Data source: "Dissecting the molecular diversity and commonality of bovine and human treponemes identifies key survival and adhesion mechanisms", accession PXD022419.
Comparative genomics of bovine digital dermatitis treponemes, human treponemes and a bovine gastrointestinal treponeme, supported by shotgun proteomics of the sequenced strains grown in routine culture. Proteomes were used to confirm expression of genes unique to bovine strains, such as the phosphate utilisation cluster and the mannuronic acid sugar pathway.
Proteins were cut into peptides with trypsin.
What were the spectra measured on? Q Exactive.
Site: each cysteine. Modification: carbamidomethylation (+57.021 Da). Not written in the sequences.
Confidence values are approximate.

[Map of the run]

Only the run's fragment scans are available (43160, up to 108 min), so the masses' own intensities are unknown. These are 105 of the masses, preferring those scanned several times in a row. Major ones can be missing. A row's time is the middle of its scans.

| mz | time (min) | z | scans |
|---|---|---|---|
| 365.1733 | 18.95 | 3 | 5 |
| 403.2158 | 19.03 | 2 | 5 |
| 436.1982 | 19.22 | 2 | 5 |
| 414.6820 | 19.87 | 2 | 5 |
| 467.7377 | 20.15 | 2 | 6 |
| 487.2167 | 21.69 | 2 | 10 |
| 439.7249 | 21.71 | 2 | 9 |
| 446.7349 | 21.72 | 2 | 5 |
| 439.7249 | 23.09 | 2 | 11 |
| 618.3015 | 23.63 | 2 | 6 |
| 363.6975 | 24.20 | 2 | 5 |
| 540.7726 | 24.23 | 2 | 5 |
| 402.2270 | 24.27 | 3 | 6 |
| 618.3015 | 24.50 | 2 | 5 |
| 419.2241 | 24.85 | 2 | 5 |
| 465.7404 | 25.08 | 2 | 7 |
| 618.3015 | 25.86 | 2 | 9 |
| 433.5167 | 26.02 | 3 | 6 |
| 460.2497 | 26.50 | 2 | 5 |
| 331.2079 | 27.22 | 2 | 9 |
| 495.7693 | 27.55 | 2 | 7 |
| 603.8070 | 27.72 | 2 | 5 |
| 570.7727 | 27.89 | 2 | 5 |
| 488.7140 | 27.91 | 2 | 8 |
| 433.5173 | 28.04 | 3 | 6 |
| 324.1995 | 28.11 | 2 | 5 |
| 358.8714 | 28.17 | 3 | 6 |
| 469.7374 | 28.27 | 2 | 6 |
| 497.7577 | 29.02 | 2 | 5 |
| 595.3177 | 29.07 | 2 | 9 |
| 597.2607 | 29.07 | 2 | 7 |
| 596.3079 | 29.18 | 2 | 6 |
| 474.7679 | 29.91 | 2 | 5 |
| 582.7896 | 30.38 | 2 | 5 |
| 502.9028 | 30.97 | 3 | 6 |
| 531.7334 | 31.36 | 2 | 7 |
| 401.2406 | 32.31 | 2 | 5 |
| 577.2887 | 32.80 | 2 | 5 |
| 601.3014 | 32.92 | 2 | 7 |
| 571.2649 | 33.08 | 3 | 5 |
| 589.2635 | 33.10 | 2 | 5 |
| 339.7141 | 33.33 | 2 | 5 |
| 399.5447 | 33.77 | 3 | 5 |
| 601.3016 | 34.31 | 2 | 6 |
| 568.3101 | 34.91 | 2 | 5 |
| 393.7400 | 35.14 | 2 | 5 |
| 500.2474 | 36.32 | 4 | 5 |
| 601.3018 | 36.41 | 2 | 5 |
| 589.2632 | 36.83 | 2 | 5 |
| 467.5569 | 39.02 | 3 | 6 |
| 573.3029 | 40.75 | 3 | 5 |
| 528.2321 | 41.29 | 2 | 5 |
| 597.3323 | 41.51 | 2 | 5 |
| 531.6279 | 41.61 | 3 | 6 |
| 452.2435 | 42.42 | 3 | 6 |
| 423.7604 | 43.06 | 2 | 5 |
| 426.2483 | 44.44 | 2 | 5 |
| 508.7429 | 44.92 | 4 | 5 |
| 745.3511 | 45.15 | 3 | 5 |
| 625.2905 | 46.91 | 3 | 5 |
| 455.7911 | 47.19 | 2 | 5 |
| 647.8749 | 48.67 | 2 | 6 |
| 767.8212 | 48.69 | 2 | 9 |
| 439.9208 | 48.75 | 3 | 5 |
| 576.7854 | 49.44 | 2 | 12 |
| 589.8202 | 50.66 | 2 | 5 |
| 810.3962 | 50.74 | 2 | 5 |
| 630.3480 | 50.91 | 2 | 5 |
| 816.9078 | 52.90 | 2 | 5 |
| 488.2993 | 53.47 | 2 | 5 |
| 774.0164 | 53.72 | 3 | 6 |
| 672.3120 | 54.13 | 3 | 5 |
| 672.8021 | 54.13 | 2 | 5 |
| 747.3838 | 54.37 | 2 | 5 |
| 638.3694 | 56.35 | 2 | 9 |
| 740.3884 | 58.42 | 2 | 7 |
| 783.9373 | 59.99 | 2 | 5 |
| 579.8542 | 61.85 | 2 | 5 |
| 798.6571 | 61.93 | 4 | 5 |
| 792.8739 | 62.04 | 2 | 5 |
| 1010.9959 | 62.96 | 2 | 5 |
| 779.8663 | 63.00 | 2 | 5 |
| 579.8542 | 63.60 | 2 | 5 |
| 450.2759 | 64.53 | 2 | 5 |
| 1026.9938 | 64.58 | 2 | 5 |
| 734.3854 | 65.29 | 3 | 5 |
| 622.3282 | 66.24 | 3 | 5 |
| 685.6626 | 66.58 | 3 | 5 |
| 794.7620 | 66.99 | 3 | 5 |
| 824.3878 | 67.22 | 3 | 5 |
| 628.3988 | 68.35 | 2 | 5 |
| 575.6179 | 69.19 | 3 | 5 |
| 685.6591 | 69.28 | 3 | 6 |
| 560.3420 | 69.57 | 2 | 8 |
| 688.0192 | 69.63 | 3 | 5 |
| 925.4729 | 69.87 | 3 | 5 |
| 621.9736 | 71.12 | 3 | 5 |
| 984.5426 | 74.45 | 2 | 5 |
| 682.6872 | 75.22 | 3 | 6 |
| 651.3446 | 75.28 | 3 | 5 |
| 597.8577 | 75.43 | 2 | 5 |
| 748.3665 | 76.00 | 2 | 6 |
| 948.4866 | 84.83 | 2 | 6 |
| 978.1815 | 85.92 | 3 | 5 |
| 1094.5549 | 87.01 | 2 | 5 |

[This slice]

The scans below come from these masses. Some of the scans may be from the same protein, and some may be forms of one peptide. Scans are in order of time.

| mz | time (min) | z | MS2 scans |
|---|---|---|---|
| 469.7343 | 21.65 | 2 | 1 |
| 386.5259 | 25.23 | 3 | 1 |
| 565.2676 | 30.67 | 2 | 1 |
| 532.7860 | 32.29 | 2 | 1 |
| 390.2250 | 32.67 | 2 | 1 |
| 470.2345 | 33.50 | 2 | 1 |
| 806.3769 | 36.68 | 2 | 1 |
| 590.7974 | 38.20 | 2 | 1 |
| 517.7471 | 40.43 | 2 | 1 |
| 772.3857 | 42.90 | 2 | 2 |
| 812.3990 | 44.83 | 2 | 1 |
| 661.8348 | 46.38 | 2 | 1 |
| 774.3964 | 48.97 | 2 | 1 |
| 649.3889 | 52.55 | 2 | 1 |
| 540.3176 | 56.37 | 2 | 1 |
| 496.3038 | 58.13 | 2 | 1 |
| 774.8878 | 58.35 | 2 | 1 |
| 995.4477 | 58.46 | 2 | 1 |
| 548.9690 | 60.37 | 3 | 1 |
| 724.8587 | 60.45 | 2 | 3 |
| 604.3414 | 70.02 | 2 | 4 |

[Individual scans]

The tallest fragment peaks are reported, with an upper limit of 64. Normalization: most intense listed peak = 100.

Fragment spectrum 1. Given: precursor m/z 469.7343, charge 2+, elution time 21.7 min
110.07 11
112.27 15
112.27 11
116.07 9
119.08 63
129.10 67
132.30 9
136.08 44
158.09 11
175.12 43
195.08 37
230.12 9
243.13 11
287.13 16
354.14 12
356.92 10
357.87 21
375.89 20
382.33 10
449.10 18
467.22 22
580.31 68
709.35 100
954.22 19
Top hit: TQEIYER
Confidence: 0.85
Could also be: something unlisted (0.15)
Matched peaks:
- immonium Y, 136.08
- y1-NH3, 158.09
- y1, 175.12
- b2, 230.12
- int(EI), 243.13
- y2-NH3, 287.13
- y3, 467.22
- y4, 580.31
- y5, 709.35

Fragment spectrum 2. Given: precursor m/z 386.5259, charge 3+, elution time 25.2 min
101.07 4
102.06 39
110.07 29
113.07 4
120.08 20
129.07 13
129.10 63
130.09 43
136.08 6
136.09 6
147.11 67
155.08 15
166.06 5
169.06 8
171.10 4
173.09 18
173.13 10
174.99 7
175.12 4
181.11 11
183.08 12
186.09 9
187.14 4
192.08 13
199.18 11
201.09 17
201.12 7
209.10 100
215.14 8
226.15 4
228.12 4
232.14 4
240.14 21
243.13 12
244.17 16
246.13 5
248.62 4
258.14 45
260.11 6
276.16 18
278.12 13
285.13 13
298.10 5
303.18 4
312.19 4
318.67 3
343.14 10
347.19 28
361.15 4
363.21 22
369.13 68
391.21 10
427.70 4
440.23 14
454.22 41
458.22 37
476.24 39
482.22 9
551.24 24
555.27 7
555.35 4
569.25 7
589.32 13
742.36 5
Top hit: AHCISLEAEK
Confidence: 0.99
Could also be: none in contention
Matched peaks:
- immonium E, 102.06
- immonium H, 110.07
- y1-H2O, 129.10
- y1-NH3, 130.09
- y1, 147.11
- int(EA-CO), 173.09
- int(IS-CO), 173.13
- a2, 181.11
- int(EA-H2O), 183.08
- int(EA), 201.09
- int(IS), 201.12
- b2, 209.10
- int(LE-CO), 215.14
- int(LE), 243.13
- y2-H2O, 258.14
- y2, 276.16
- b5^2, 285.13
- int(HC), 298.10
- int(CIS-H2O), 343.14
- y3, 347.19
- int(CIS), 361.15
- b3, 369.13
- a4, 454.22
- y4-H2O, 458.22
- y4, 476.24
- b4, 482.22
- b5-H2O, 551.24
- b5, 569.25
- y5, 589.32

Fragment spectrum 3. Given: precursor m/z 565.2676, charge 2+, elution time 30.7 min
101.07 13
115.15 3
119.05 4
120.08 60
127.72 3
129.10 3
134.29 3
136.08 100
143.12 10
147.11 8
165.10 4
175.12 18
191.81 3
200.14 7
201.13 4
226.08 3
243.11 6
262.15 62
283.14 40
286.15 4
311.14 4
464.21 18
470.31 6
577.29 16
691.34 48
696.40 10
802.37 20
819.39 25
Top hit: YFQNISDSR
Confidence: 0.99
Could also be: none in contention
Matched peaks:
- immonium Q, 101.07
- immonium F, 120.08
- immonium Y, 136.08
- y1, 175.12
- int(QN), 243.11
- y2, 262.15
- a2, 283.14
- b2, 311.14
- y4, 464.21
- y5, 577.29
- y6, 691.34
- y7-NH3, 802.37
- y7, 819.39

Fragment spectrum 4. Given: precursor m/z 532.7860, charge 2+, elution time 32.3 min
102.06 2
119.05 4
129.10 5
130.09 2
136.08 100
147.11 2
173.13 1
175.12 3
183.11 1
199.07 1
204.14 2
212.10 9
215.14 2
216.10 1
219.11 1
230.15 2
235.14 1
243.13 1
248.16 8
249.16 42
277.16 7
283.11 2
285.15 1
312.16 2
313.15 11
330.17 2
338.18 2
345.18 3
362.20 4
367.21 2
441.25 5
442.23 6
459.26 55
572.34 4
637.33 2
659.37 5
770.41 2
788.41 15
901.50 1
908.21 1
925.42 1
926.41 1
Top hit: YLESLPNTK
Confidence: 0.99
Could also be: none in contention
Matched peaks:
- immonium E, 102.06
- y1-H2O, 129.10
- y1-NH3, 130.09
- immonium Y, 136.08
- y1, 147.11
- int(PN), 212.10
- int(LE-CO), 215.14
- int(NT), 216.10
- y2-H2O, 230.15
- int(LE), 243.13
- y2, 248.16
- a2, 249.16
- b2, 277.16
- int(LES-H2O), 312.16
- int(PNT), 313.15
- int(LES), 330.17
- y3-NH3, 345.18
- y3, 362.20
- y4-H2O, 441.25
- y4-NH3, 442.23
- y4, 459.26
- y5, 572.34
- y6, 659.37
- y7-H2O, 770.41
- y7, 788.41
- y8, 901.50

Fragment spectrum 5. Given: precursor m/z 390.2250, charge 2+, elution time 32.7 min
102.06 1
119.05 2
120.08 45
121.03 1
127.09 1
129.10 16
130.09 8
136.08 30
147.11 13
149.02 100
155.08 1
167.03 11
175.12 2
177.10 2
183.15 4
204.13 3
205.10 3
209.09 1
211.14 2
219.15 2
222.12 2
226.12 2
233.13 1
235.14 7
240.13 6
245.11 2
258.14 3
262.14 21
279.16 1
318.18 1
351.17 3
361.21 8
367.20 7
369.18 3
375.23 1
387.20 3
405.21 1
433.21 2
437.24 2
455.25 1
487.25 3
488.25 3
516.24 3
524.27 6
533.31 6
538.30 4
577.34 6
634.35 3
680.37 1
Top hit: VFSLGTR
Confidence: 0.45
Could also be: something unlisted (0.55)
Matched peaks:
- immonium F, 120.08
- y1, 175.12
- a2, 219.15
- y5, 533.31
- y6, 680.37

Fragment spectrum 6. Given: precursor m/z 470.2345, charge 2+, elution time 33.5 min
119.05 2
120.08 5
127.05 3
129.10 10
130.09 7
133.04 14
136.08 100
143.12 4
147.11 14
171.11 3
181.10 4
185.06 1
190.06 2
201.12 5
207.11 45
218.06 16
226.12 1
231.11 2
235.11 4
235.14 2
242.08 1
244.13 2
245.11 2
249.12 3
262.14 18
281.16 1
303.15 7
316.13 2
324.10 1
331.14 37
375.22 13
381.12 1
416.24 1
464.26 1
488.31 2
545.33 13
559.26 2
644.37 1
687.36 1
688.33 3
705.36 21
Top hit: AYCGLLDK
Confidence: 0.99
Could also be: none in contention
Matched peaks:
- y1-H2O, 129.10
- y1-NH3, 130.09
- immonium C(cam), 133.04
- immonium Y, 136.08
- int(GL-CO), 143.12
- y1, 147.11
- int(GL), 171.11
- int(CG-CO), 190.06
- a2, 207.11
- int(CG), 218.06
- b2, 235.11
- y2-H2O, 244.13
- y2-NH3, 245.11
- y2, 262.14
- int(YC), 324.10
- int(CGL), 331.14
- y3, 375.22
- int(YCG), 381.12
- y4, 488.31
- y5, 545.33
- y6-NH3, 688.33
- y6, 705.36

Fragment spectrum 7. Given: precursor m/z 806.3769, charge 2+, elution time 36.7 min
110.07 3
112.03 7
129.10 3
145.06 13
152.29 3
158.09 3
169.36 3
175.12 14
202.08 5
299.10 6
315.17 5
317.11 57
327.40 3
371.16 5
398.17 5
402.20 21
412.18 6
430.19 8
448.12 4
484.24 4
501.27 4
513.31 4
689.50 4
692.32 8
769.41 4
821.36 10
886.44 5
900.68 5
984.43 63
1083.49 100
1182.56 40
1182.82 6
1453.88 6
Top hit: SGGDIVVYENCSGVR
Confidence: 0.99
Could also be: none in contention
Matched peaks:
- b2, 145.06
- y1-NH3, 158.09
- y1, 175.12
- b3, 202.08
- b4-H2O, 299.10
- b4, 317.11
- a5, 402.20
- b5-H2O, 412.18
- b5, 430.19
- y6, 692.32
- y7, 821.36
- y8, 984.43
- y9, 1083.49
- y10, 1182.56

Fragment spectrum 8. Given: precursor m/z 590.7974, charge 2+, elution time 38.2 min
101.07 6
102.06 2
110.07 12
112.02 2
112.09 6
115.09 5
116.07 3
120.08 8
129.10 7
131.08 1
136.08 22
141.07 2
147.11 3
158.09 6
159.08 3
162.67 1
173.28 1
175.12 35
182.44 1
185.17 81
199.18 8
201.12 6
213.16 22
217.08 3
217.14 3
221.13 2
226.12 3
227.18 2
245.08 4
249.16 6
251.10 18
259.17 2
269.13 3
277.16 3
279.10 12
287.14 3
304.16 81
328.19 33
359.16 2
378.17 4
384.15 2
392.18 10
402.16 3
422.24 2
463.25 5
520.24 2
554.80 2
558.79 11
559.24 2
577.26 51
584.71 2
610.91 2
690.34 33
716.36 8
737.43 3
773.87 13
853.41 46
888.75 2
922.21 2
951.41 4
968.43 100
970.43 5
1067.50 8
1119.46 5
Top hit: LVDYLGTDER
Confidence: 0.99
Could also be: none in contention
Matched peaks:
- immonium E, 102.06
- immonium R-NH3, 112.09
- int(GT-CO), 131.08
- immonium Y, 136.08
- int(GT-H2O), 141.07
- y1-NH3, 158.09
- int(GT), 159.08
- y1, 175.12
- a2, 185.17
- b2, 213.16
- int(TD), 217.08
- int(DE), 245.08
- int(YL-CO), 249.16
- int(DY-CO), 251.10
- int(YL), 277.16
- int(DY), 279.10
- y2-NH3, 287.14
- y2, 304.16
- b3, 328.19
- int(VDY), 378.17
- int(DYL), 392.18
- y3-NH3, 402.16
- y4, 520.24
- y5, 577.26
- y6, 690.34
- y7, 853.41
- y8-NH3, 951.41
- y8, 968.43
- y9, 1067.50

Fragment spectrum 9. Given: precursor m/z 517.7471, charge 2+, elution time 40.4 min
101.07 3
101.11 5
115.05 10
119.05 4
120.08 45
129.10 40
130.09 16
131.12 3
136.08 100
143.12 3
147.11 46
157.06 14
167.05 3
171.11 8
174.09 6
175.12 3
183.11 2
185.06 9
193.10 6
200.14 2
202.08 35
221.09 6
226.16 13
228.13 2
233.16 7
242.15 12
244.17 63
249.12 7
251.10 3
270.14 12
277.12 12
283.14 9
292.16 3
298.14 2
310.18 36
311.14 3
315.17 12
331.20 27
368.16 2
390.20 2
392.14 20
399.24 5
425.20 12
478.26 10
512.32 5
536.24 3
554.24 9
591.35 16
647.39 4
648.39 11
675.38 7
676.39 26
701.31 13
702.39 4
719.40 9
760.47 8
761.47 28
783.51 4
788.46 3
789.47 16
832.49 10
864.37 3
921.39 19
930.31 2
Top hit: unassigned

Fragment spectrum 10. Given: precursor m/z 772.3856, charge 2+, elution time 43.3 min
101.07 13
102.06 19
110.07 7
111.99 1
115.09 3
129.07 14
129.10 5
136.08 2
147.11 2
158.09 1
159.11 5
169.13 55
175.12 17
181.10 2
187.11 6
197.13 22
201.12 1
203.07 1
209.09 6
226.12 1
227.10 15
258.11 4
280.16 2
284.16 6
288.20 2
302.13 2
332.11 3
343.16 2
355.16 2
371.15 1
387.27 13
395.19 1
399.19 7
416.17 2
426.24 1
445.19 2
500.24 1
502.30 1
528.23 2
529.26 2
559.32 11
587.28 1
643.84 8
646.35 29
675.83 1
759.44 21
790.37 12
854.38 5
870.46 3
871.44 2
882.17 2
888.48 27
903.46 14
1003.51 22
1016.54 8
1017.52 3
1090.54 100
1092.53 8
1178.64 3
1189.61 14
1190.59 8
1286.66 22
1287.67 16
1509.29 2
Top hit: GAEPVSDELSGDVIR
Confidence: 0.99
Could also be: none in contention
Matched peaks:
- a2, 101.07
- immonium E, 102.06
- b2, 129.07
- y1-NH3, 158.09
- int(PV-CO), 169.13
- y1, 175.12
- int(PV), 197.13
- int(LS), 201.12
- int(SD), 203.07
- int(EP-H2O), 209.09
- int(EP), 227.10
- b3, 258.11
- int(PVS), 284.16
- y2, 288.20
- int(SDE), 332.11
- b4, 355.16
- y3, 387.27
- int(PVSD), 399.19
- int(SDEL), 445.19
- y4, 502.30
- int(PVSDE), 528.23
- y5, 559.32
- y12^2, 643.84
- y6, 646.35
- y7, 759.44
- y8-H2O, 870.46
- y8, 888.48
- y9, 1003.51
- y10, 1090.54
- y11, 1189.61
- y12, 1286.66
Another precursor seems to contribute: SVDNLIIGEQTAER (2+), giving b2 187.11, b3 302.13, b5 529.26, y7 790.37, y8 903.46, y9 1016.54

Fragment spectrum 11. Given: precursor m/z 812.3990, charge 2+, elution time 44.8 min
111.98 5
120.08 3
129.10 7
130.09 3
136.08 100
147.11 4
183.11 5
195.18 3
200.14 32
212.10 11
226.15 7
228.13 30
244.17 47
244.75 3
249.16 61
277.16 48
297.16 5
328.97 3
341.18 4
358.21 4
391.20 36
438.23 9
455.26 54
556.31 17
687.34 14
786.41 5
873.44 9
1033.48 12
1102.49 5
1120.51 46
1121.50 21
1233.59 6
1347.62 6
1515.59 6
Top hit: YLNISCSVMTPNPK
Confidence: 0.99
Could also be: none in contention
Matched peaks:
- y1-H2O, 129.10
- y1-NH3, 130.09
- immonium Y, 136.08
- y1, 147.11
- int(LN-CO), 200.14
- int(PN), 212.10
- y2-H2O, 226.15
- int(LN), 228.13
- y2, 244.17
- a2, 249.16
- b2, 277.16
- y3-NH3, 341.18
- y3, 358.21
- b3, 391.20
- y4-NH3, 438.23
- y4, 455.26
- y5, 556.31
- y6, 687.34
- y7, 786.41
- y8, 873.44
- y9, 1033.48
- y10-H2O, 1102.49
- y10, 1120.51
- y11, 1233.59
- y12, 1347.62

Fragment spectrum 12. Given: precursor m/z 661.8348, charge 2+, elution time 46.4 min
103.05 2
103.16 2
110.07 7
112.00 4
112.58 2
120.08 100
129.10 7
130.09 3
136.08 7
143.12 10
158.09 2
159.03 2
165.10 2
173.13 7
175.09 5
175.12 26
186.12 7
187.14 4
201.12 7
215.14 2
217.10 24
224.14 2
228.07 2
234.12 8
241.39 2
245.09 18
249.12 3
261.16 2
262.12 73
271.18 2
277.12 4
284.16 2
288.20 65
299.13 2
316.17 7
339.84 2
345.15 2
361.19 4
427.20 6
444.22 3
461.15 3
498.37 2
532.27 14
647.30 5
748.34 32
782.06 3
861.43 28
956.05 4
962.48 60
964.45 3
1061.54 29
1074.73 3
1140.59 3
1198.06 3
Top hit: FNVTITDEDLR
Confidence: 0.99
Could also be: none in contention
Matched peaks:
- immonium F, 120.08
- y1-NH3, 158.09
- int(VT-CO), 173.13
- y1, 175.12
- int(TI-CO), 187.14
- int(VT), 201.12
- int(TI), 215.14
- a2, 234.12
- b2-NH3, 245.09
- b2, 262.12
- y2-NH3, 271.18
- y2, 288.20
- b3, 361.19
- b4-H2O, 444.22
- int(TDED), 461.15
- y4, 532.27
- y5, 647.30
- y6, 748.34
- y7, 861.43
- y8, 962.48
- y9, 1061.54

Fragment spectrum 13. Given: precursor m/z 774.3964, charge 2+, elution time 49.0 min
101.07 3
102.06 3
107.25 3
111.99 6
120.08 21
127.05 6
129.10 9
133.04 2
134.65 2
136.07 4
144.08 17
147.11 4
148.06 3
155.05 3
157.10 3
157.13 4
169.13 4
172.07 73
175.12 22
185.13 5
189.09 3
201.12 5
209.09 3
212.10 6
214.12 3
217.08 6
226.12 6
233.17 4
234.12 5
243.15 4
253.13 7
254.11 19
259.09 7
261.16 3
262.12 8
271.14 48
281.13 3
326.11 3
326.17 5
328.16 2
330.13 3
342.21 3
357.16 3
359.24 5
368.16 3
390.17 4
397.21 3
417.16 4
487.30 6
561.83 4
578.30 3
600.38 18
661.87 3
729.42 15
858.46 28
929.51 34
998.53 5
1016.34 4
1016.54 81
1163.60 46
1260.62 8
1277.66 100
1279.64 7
Top hit: NGVNFSAEELQAIR
Confidence: 0.99
Could also be: none in contention
Matched peaks:
- immonium Q, 101.07
- immonium E, 102.06
- immonium F, 120.08
- int(GV-CO), 129.10
- a2, 144.08
- b2-NH3, 155.05
- int(GV), 157.10
- int(AI-CO), 157.13
- b2, 172.07
- y1, 175.12
- int(AI), 185.13
- int(VN), 214.12
- int(NF-CO), 234.12
- a3, 243.15
- b3-H2O, 253.13
- b3-NH3, 254.11
- int(EE), 259.09
- int(NF), 262.12
- b3, 271.14
- int(AEE), 330.13
- y3-NH3, 342.21
- y3, 359.24
- y4, 487.30
- y5, 600.38
- y6, 729.42
- y7, 858.46
- y8, 929.51
- y9-H2O, 998.53
- y9, 1016.54
- y10, 1163.60
- y11-NH3, 1260.62
- y11, 1277.66

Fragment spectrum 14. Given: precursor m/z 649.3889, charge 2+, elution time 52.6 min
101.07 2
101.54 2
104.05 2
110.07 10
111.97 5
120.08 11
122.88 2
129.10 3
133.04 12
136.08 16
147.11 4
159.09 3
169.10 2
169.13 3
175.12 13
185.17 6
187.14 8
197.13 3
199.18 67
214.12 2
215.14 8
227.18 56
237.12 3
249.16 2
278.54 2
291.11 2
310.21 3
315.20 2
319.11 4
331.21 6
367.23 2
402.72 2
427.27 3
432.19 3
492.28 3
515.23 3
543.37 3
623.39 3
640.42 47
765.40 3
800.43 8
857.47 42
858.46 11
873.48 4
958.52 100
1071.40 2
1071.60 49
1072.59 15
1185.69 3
Top hit: ILITGCPVLGVR
Confidence: 0.99
Could also be: none in contention
Matched peaks:
- immonium C(cam), 133.04
- int(PV-CO), 169.13
- y1, 175.12
- int(IT-CO), 187.14
- int(PV), 197.13
- a2, 199.18
- int(IT), 215.14
- b2, 227.18
- int(PVL), 310.21
- int(TGC), 319.11
- y3, 331.21
- y4-NH3, 427.27
- int(ITGC), 432.19
- y5, 543.37
- y6-NH3, 623.39
- y6, 640.42
- y8, 857.47
- y9, 958.52
- y10, 1071.60

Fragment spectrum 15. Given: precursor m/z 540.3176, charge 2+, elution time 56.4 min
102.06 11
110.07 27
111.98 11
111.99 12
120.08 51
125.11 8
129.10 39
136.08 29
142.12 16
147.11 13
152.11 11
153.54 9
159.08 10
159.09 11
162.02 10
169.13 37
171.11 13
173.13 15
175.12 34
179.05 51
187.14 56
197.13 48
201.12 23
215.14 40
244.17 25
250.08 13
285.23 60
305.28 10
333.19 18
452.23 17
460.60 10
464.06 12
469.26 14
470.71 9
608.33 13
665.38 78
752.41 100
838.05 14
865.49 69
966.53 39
Top hit: LTISPVFFR
Confidence: 0.99
Could also be: none in contention
Matched peaks:
- immonium F, 120.08
- int(IS-CO), 173.13
- y1, 175.12
- a2, 187.14
- b2-H2O, 197.13
- int(IS), 201.12
- b2, 215.14
- y5^2, 333.19
- y3-NH3, 452.23
- y3, 469.26
- y5, 665.38
- y6, 752.41
- y7, 865.49
- y8, 966.53

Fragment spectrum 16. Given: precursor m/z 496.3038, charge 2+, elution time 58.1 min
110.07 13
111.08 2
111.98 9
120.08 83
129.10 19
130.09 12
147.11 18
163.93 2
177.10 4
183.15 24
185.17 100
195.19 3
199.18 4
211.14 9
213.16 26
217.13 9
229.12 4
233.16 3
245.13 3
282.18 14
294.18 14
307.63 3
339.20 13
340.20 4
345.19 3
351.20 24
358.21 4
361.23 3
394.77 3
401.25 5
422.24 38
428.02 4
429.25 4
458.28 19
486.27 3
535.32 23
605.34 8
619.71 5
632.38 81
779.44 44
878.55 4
Top hit: VIFPLAGFK
Confidence: 0.99
Could also be: none in contention
Matched peaks:
- immonium F, 120.08
- y1-H2O, 129.10
- y1-NH3, 130.09
- y1, 147.11
- int(PL-CO), 183.15
- a2, 185.17
- int(PL), 211.14
- b2, 213.16
- int(FP-CO), 217.13
- int(FP), 245.13
- int(PLA), 282.18
- y2, 294.18
- int(PLAG), 339.20
- y3, 351.20
- int(IFP), 358.21
- y4, 422.24
- int(PLAGF), 486.27
- y5, 535.32
- y6, 632.38
- y7, 779.44

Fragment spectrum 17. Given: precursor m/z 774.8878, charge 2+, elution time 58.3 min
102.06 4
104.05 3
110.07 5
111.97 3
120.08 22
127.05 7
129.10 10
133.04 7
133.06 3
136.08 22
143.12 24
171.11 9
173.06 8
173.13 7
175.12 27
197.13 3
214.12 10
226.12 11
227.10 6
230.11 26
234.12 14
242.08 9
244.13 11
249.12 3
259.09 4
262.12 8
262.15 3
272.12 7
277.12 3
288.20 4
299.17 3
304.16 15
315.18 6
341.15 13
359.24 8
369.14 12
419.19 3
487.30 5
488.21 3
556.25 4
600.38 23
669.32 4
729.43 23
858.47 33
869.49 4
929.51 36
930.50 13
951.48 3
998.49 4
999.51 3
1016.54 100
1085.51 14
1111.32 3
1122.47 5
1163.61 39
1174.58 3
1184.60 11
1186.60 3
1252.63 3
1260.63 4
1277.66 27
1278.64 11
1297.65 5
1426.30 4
Compared with scan 13, this peptide measures about 0.98 Da heavier. Recurring here: that scan's y4, y5, y6, y7, y8, y9, y10 and y11. Moved by the same mass: that scan's b2 to 173.06, b3 to 272.12.
Top hit: N(+0.98)GVNFSAEELQAIR
Confidence: 0.95
Could also be: none in contention
Matched peaks:
- immonium E, 102.06
- immonium F, 120.08
- b2, 173.06
- y1, 175.12
- int(VN), 214.12
- int(NF-CO), 234.12
- a3, 244.13
- int(EE), 259.09
- int(NF), 262.12
- b3, 272.12
- y2, 288.20
- y3, 359.24
- b4-NH3, 369.14
- y4, 487.30
- y5, 600.38
- y6, 729.43
- y7, 858.47
- y8, 929.51
- y9-NH3, 999.51
- y9, 1016.54
- y10, 1163.61
- y11-NH3, 1260.63
- y11, 1277.66

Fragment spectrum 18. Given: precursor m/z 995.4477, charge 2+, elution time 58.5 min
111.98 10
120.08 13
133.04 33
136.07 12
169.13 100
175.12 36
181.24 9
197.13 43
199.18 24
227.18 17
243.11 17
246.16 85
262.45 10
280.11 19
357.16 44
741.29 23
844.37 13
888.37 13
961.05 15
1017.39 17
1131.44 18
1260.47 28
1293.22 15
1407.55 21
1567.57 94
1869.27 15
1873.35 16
Top hit: IIPVCFENEFYCGN(+0.98)AR
Confidence: 0.99
Could also be: none in contention
Matched peaks:
- immonium F, 120.08
- immonium C(cam), 133.04
- immonium Y, 136.07
- int(PV-CO), 169.13
- y1, 175.12
- int(PV), 197.13
- a2, 199.18
- b2, 227.18
- y2, 246.16
- y6, 741.29
- y7, 888.37
- y8, 1017.39
- y9, 1131.44
- y10, 1260.47
- y11, 1407.55
- y12, 1567.57

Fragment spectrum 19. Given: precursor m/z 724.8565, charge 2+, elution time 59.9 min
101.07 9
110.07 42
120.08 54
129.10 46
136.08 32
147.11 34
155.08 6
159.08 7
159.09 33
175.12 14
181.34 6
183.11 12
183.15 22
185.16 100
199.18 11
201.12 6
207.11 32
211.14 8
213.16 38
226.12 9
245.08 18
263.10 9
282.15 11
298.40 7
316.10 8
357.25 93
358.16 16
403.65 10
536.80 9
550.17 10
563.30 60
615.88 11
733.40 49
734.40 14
Top hit: unidentified

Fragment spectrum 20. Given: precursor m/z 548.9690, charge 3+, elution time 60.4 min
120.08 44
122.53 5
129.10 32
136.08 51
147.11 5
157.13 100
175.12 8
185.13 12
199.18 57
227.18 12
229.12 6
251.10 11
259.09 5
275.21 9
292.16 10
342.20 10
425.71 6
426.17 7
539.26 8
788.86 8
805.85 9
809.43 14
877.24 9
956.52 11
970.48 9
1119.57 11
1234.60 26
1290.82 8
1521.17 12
Top hit: ALIIDYFIEEYKK
Confidence: 0.99
Could also be: none in contention
Matched peaks:
- immonium F, 120.08
- y1-H2O, 129.10
- immonium Y, 136.08
- y1, 147.11
- a2, 157.13
- b2, 185.13
- int(LI-CO), 199.18
- int(LI), 227.18
- int(ID), 229.12
- int(EE), 259.09
- y2, 275.21
- int(YK), 292.16
- int(IID), 342.20
- int(DYF), 426.17
- y6, 809.43
- y7, 956.52
- y8, 1119.57
- y9, 1234.60

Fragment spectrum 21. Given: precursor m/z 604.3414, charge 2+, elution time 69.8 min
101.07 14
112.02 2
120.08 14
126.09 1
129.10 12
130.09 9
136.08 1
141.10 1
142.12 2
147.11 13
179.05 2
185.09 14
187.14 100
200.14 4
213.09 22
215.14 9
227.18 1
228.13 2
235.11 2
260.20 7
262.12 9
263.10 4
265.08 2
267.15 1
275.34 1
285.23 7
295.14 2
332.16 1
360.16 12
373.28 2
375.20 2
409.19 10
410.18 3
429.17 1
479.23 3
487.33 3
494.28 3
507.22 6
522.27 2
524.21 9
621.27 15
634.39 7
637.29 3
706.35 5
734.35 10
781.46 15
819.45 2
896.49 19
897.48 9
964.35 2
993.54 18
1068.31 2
Top hit: TLPDFFNILK
Confidence: 0.99
Could also be: none in contention
Matched peaks:
- immonium F, 120.08
- y1-H2O, 129.10
- y1-NH3, 130.09
- y1, 147.11
- int(PD-CO), 185.09
- a2, 187.14
- int(NI-CO), 200.14
- int(PD), 213.09
- b2, 215.14
- int(IL), 227.18
- int(NI), 228.13
- int(DF-CO), 235.11
- y2, 260.20
- int(FN), 262.12
- int(DF), 263.10
- int(FF-CO), 267.15
- int(FF), 295.14
- int(PDF), 360.16
- y3, 373.28
- int(FNI), 375.20
- int(FFN), 409.19
- y4, 487.33
- int(PDFF), 507.22
- int(FFNI), 522.27
- int(DFFN), 524.21
- int(PDFFN), 621.27
- y5, 634.39
- int(PDFFNI), 734.35
- y6, 781.46
- y7, 896.49
- y8, 993.54

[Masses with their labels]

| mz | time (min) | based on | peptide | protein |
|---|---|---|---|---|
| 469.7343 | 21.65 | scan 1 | TQEIYER | (R)-2-hydroxyglutaryl-CoA dehydratase subunit beta (S5ZTG6) |
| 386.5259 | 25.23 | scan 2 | AHCISLEAEK | thyX |
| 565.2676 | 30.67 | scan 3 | YFQNISDSR | Uncharacterized protein (S5ZML5) |
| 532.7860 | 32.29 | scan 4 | YLESLPNTK | Uncharacterized protein (S6A8Z7) |
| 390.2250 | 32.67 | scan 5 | VFSLGTR (only a guess) | Uncharacterized protein (S5ZML5), if the peptide is right |
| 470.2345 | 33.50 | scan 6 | AYCGLLDK | thyX |
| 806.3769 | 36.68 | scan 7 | SGGDIVVYENCSGVR | (R)-2-hydroxyglutaryl-CoA dehydratase subunit beta (S5ZTG6) |
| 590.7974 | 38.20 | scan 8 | LVDYLGTDER | thyX |
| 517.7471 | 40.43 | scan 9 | unknown | - |
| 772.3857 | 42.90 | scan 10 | GAEPVSDELSGDVIR | thyX |
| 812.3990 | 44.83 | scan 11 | YLNISCSVMTPNPK | (R)-2-hydroxyglutaryl-CoA dehydratase subunit beta (S5ZTG6) |
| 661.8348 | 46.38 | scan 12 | FNVTITDEDLR | (R)-2-hydroxyglutaryl-CoA dehydratase subunit beta (S5ZTG6) |
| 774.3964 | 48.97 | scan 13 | NGVNFSAEELQAIR | thyX |
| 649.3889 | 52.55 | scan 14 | ILITGCPVLGVR | (R)-2-hydroxyglutaryl-CoA dehydratase subunit beta (S5ZTG6) |
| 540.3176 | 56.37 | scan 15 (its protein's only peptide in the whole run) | LTISPVFFR | Guanylate cyclase domain-containing protein (S6A311) (rests on one peptide) |
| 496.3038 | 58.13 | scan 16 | VIFPLAGFK | trmU |
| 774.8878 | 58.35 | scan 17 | N(+0.98)GVNFSAEELQAIR | thyX |
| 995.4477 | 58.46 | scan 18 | IIPVCFENEFYCGN(+0.98)AR | Uncharacterized protein (S5ZML5) |
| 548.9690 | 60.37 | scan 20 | ALIIDYFIEEYKK | trmU |
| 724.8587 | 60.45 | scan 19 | unknown | - |
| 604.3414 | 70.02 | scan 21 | TLPDFFNILK | Uncharacterized protein (S6A8Z7) |

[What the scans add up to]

- Scans 1, 7, 11, 12 and 14: 5 peptides of (R)-2-hydroxyglutaryl-CoA dehydratase subunit beta (TPE_0939, S5ZTG6, Treponema pedis). These scans cover residues 162-172, 228-234, 249-260, 270-284 and 304-317 of its 390 residues.
- Scans 2, 6, 8, 10, 13 and 17: 5 peptides of Flavin-dependent thymidylate synthase (thyX, S5ZXC6, Treponema pedis). These scans cover residues 2-11, 27-36, 132-146, 158-165 and 237-250 of its 278 residues.
- Scans 3 and 18: 2 peptides of Uncharacterized protein (TPE_1347, S5ZML5, Treponema pedis). These scans cover residues 123-147 of its 323 residues. Scan 5 may belong here too.
- Scans 4 and 21: 2 peptides of Uncharacterized protein (TPE_2225, S6A8Z7, Treponema pedis). These scans cover residues 93-111 of its 137 residues.
- Scans 16 and 20: 2 peptides of tRNA-specific 2-thiouridylase MnmA (trmU, S5ZQN8, Treponema pedis). These scans cover residues 81-93 and 170-178 of its 364 residues.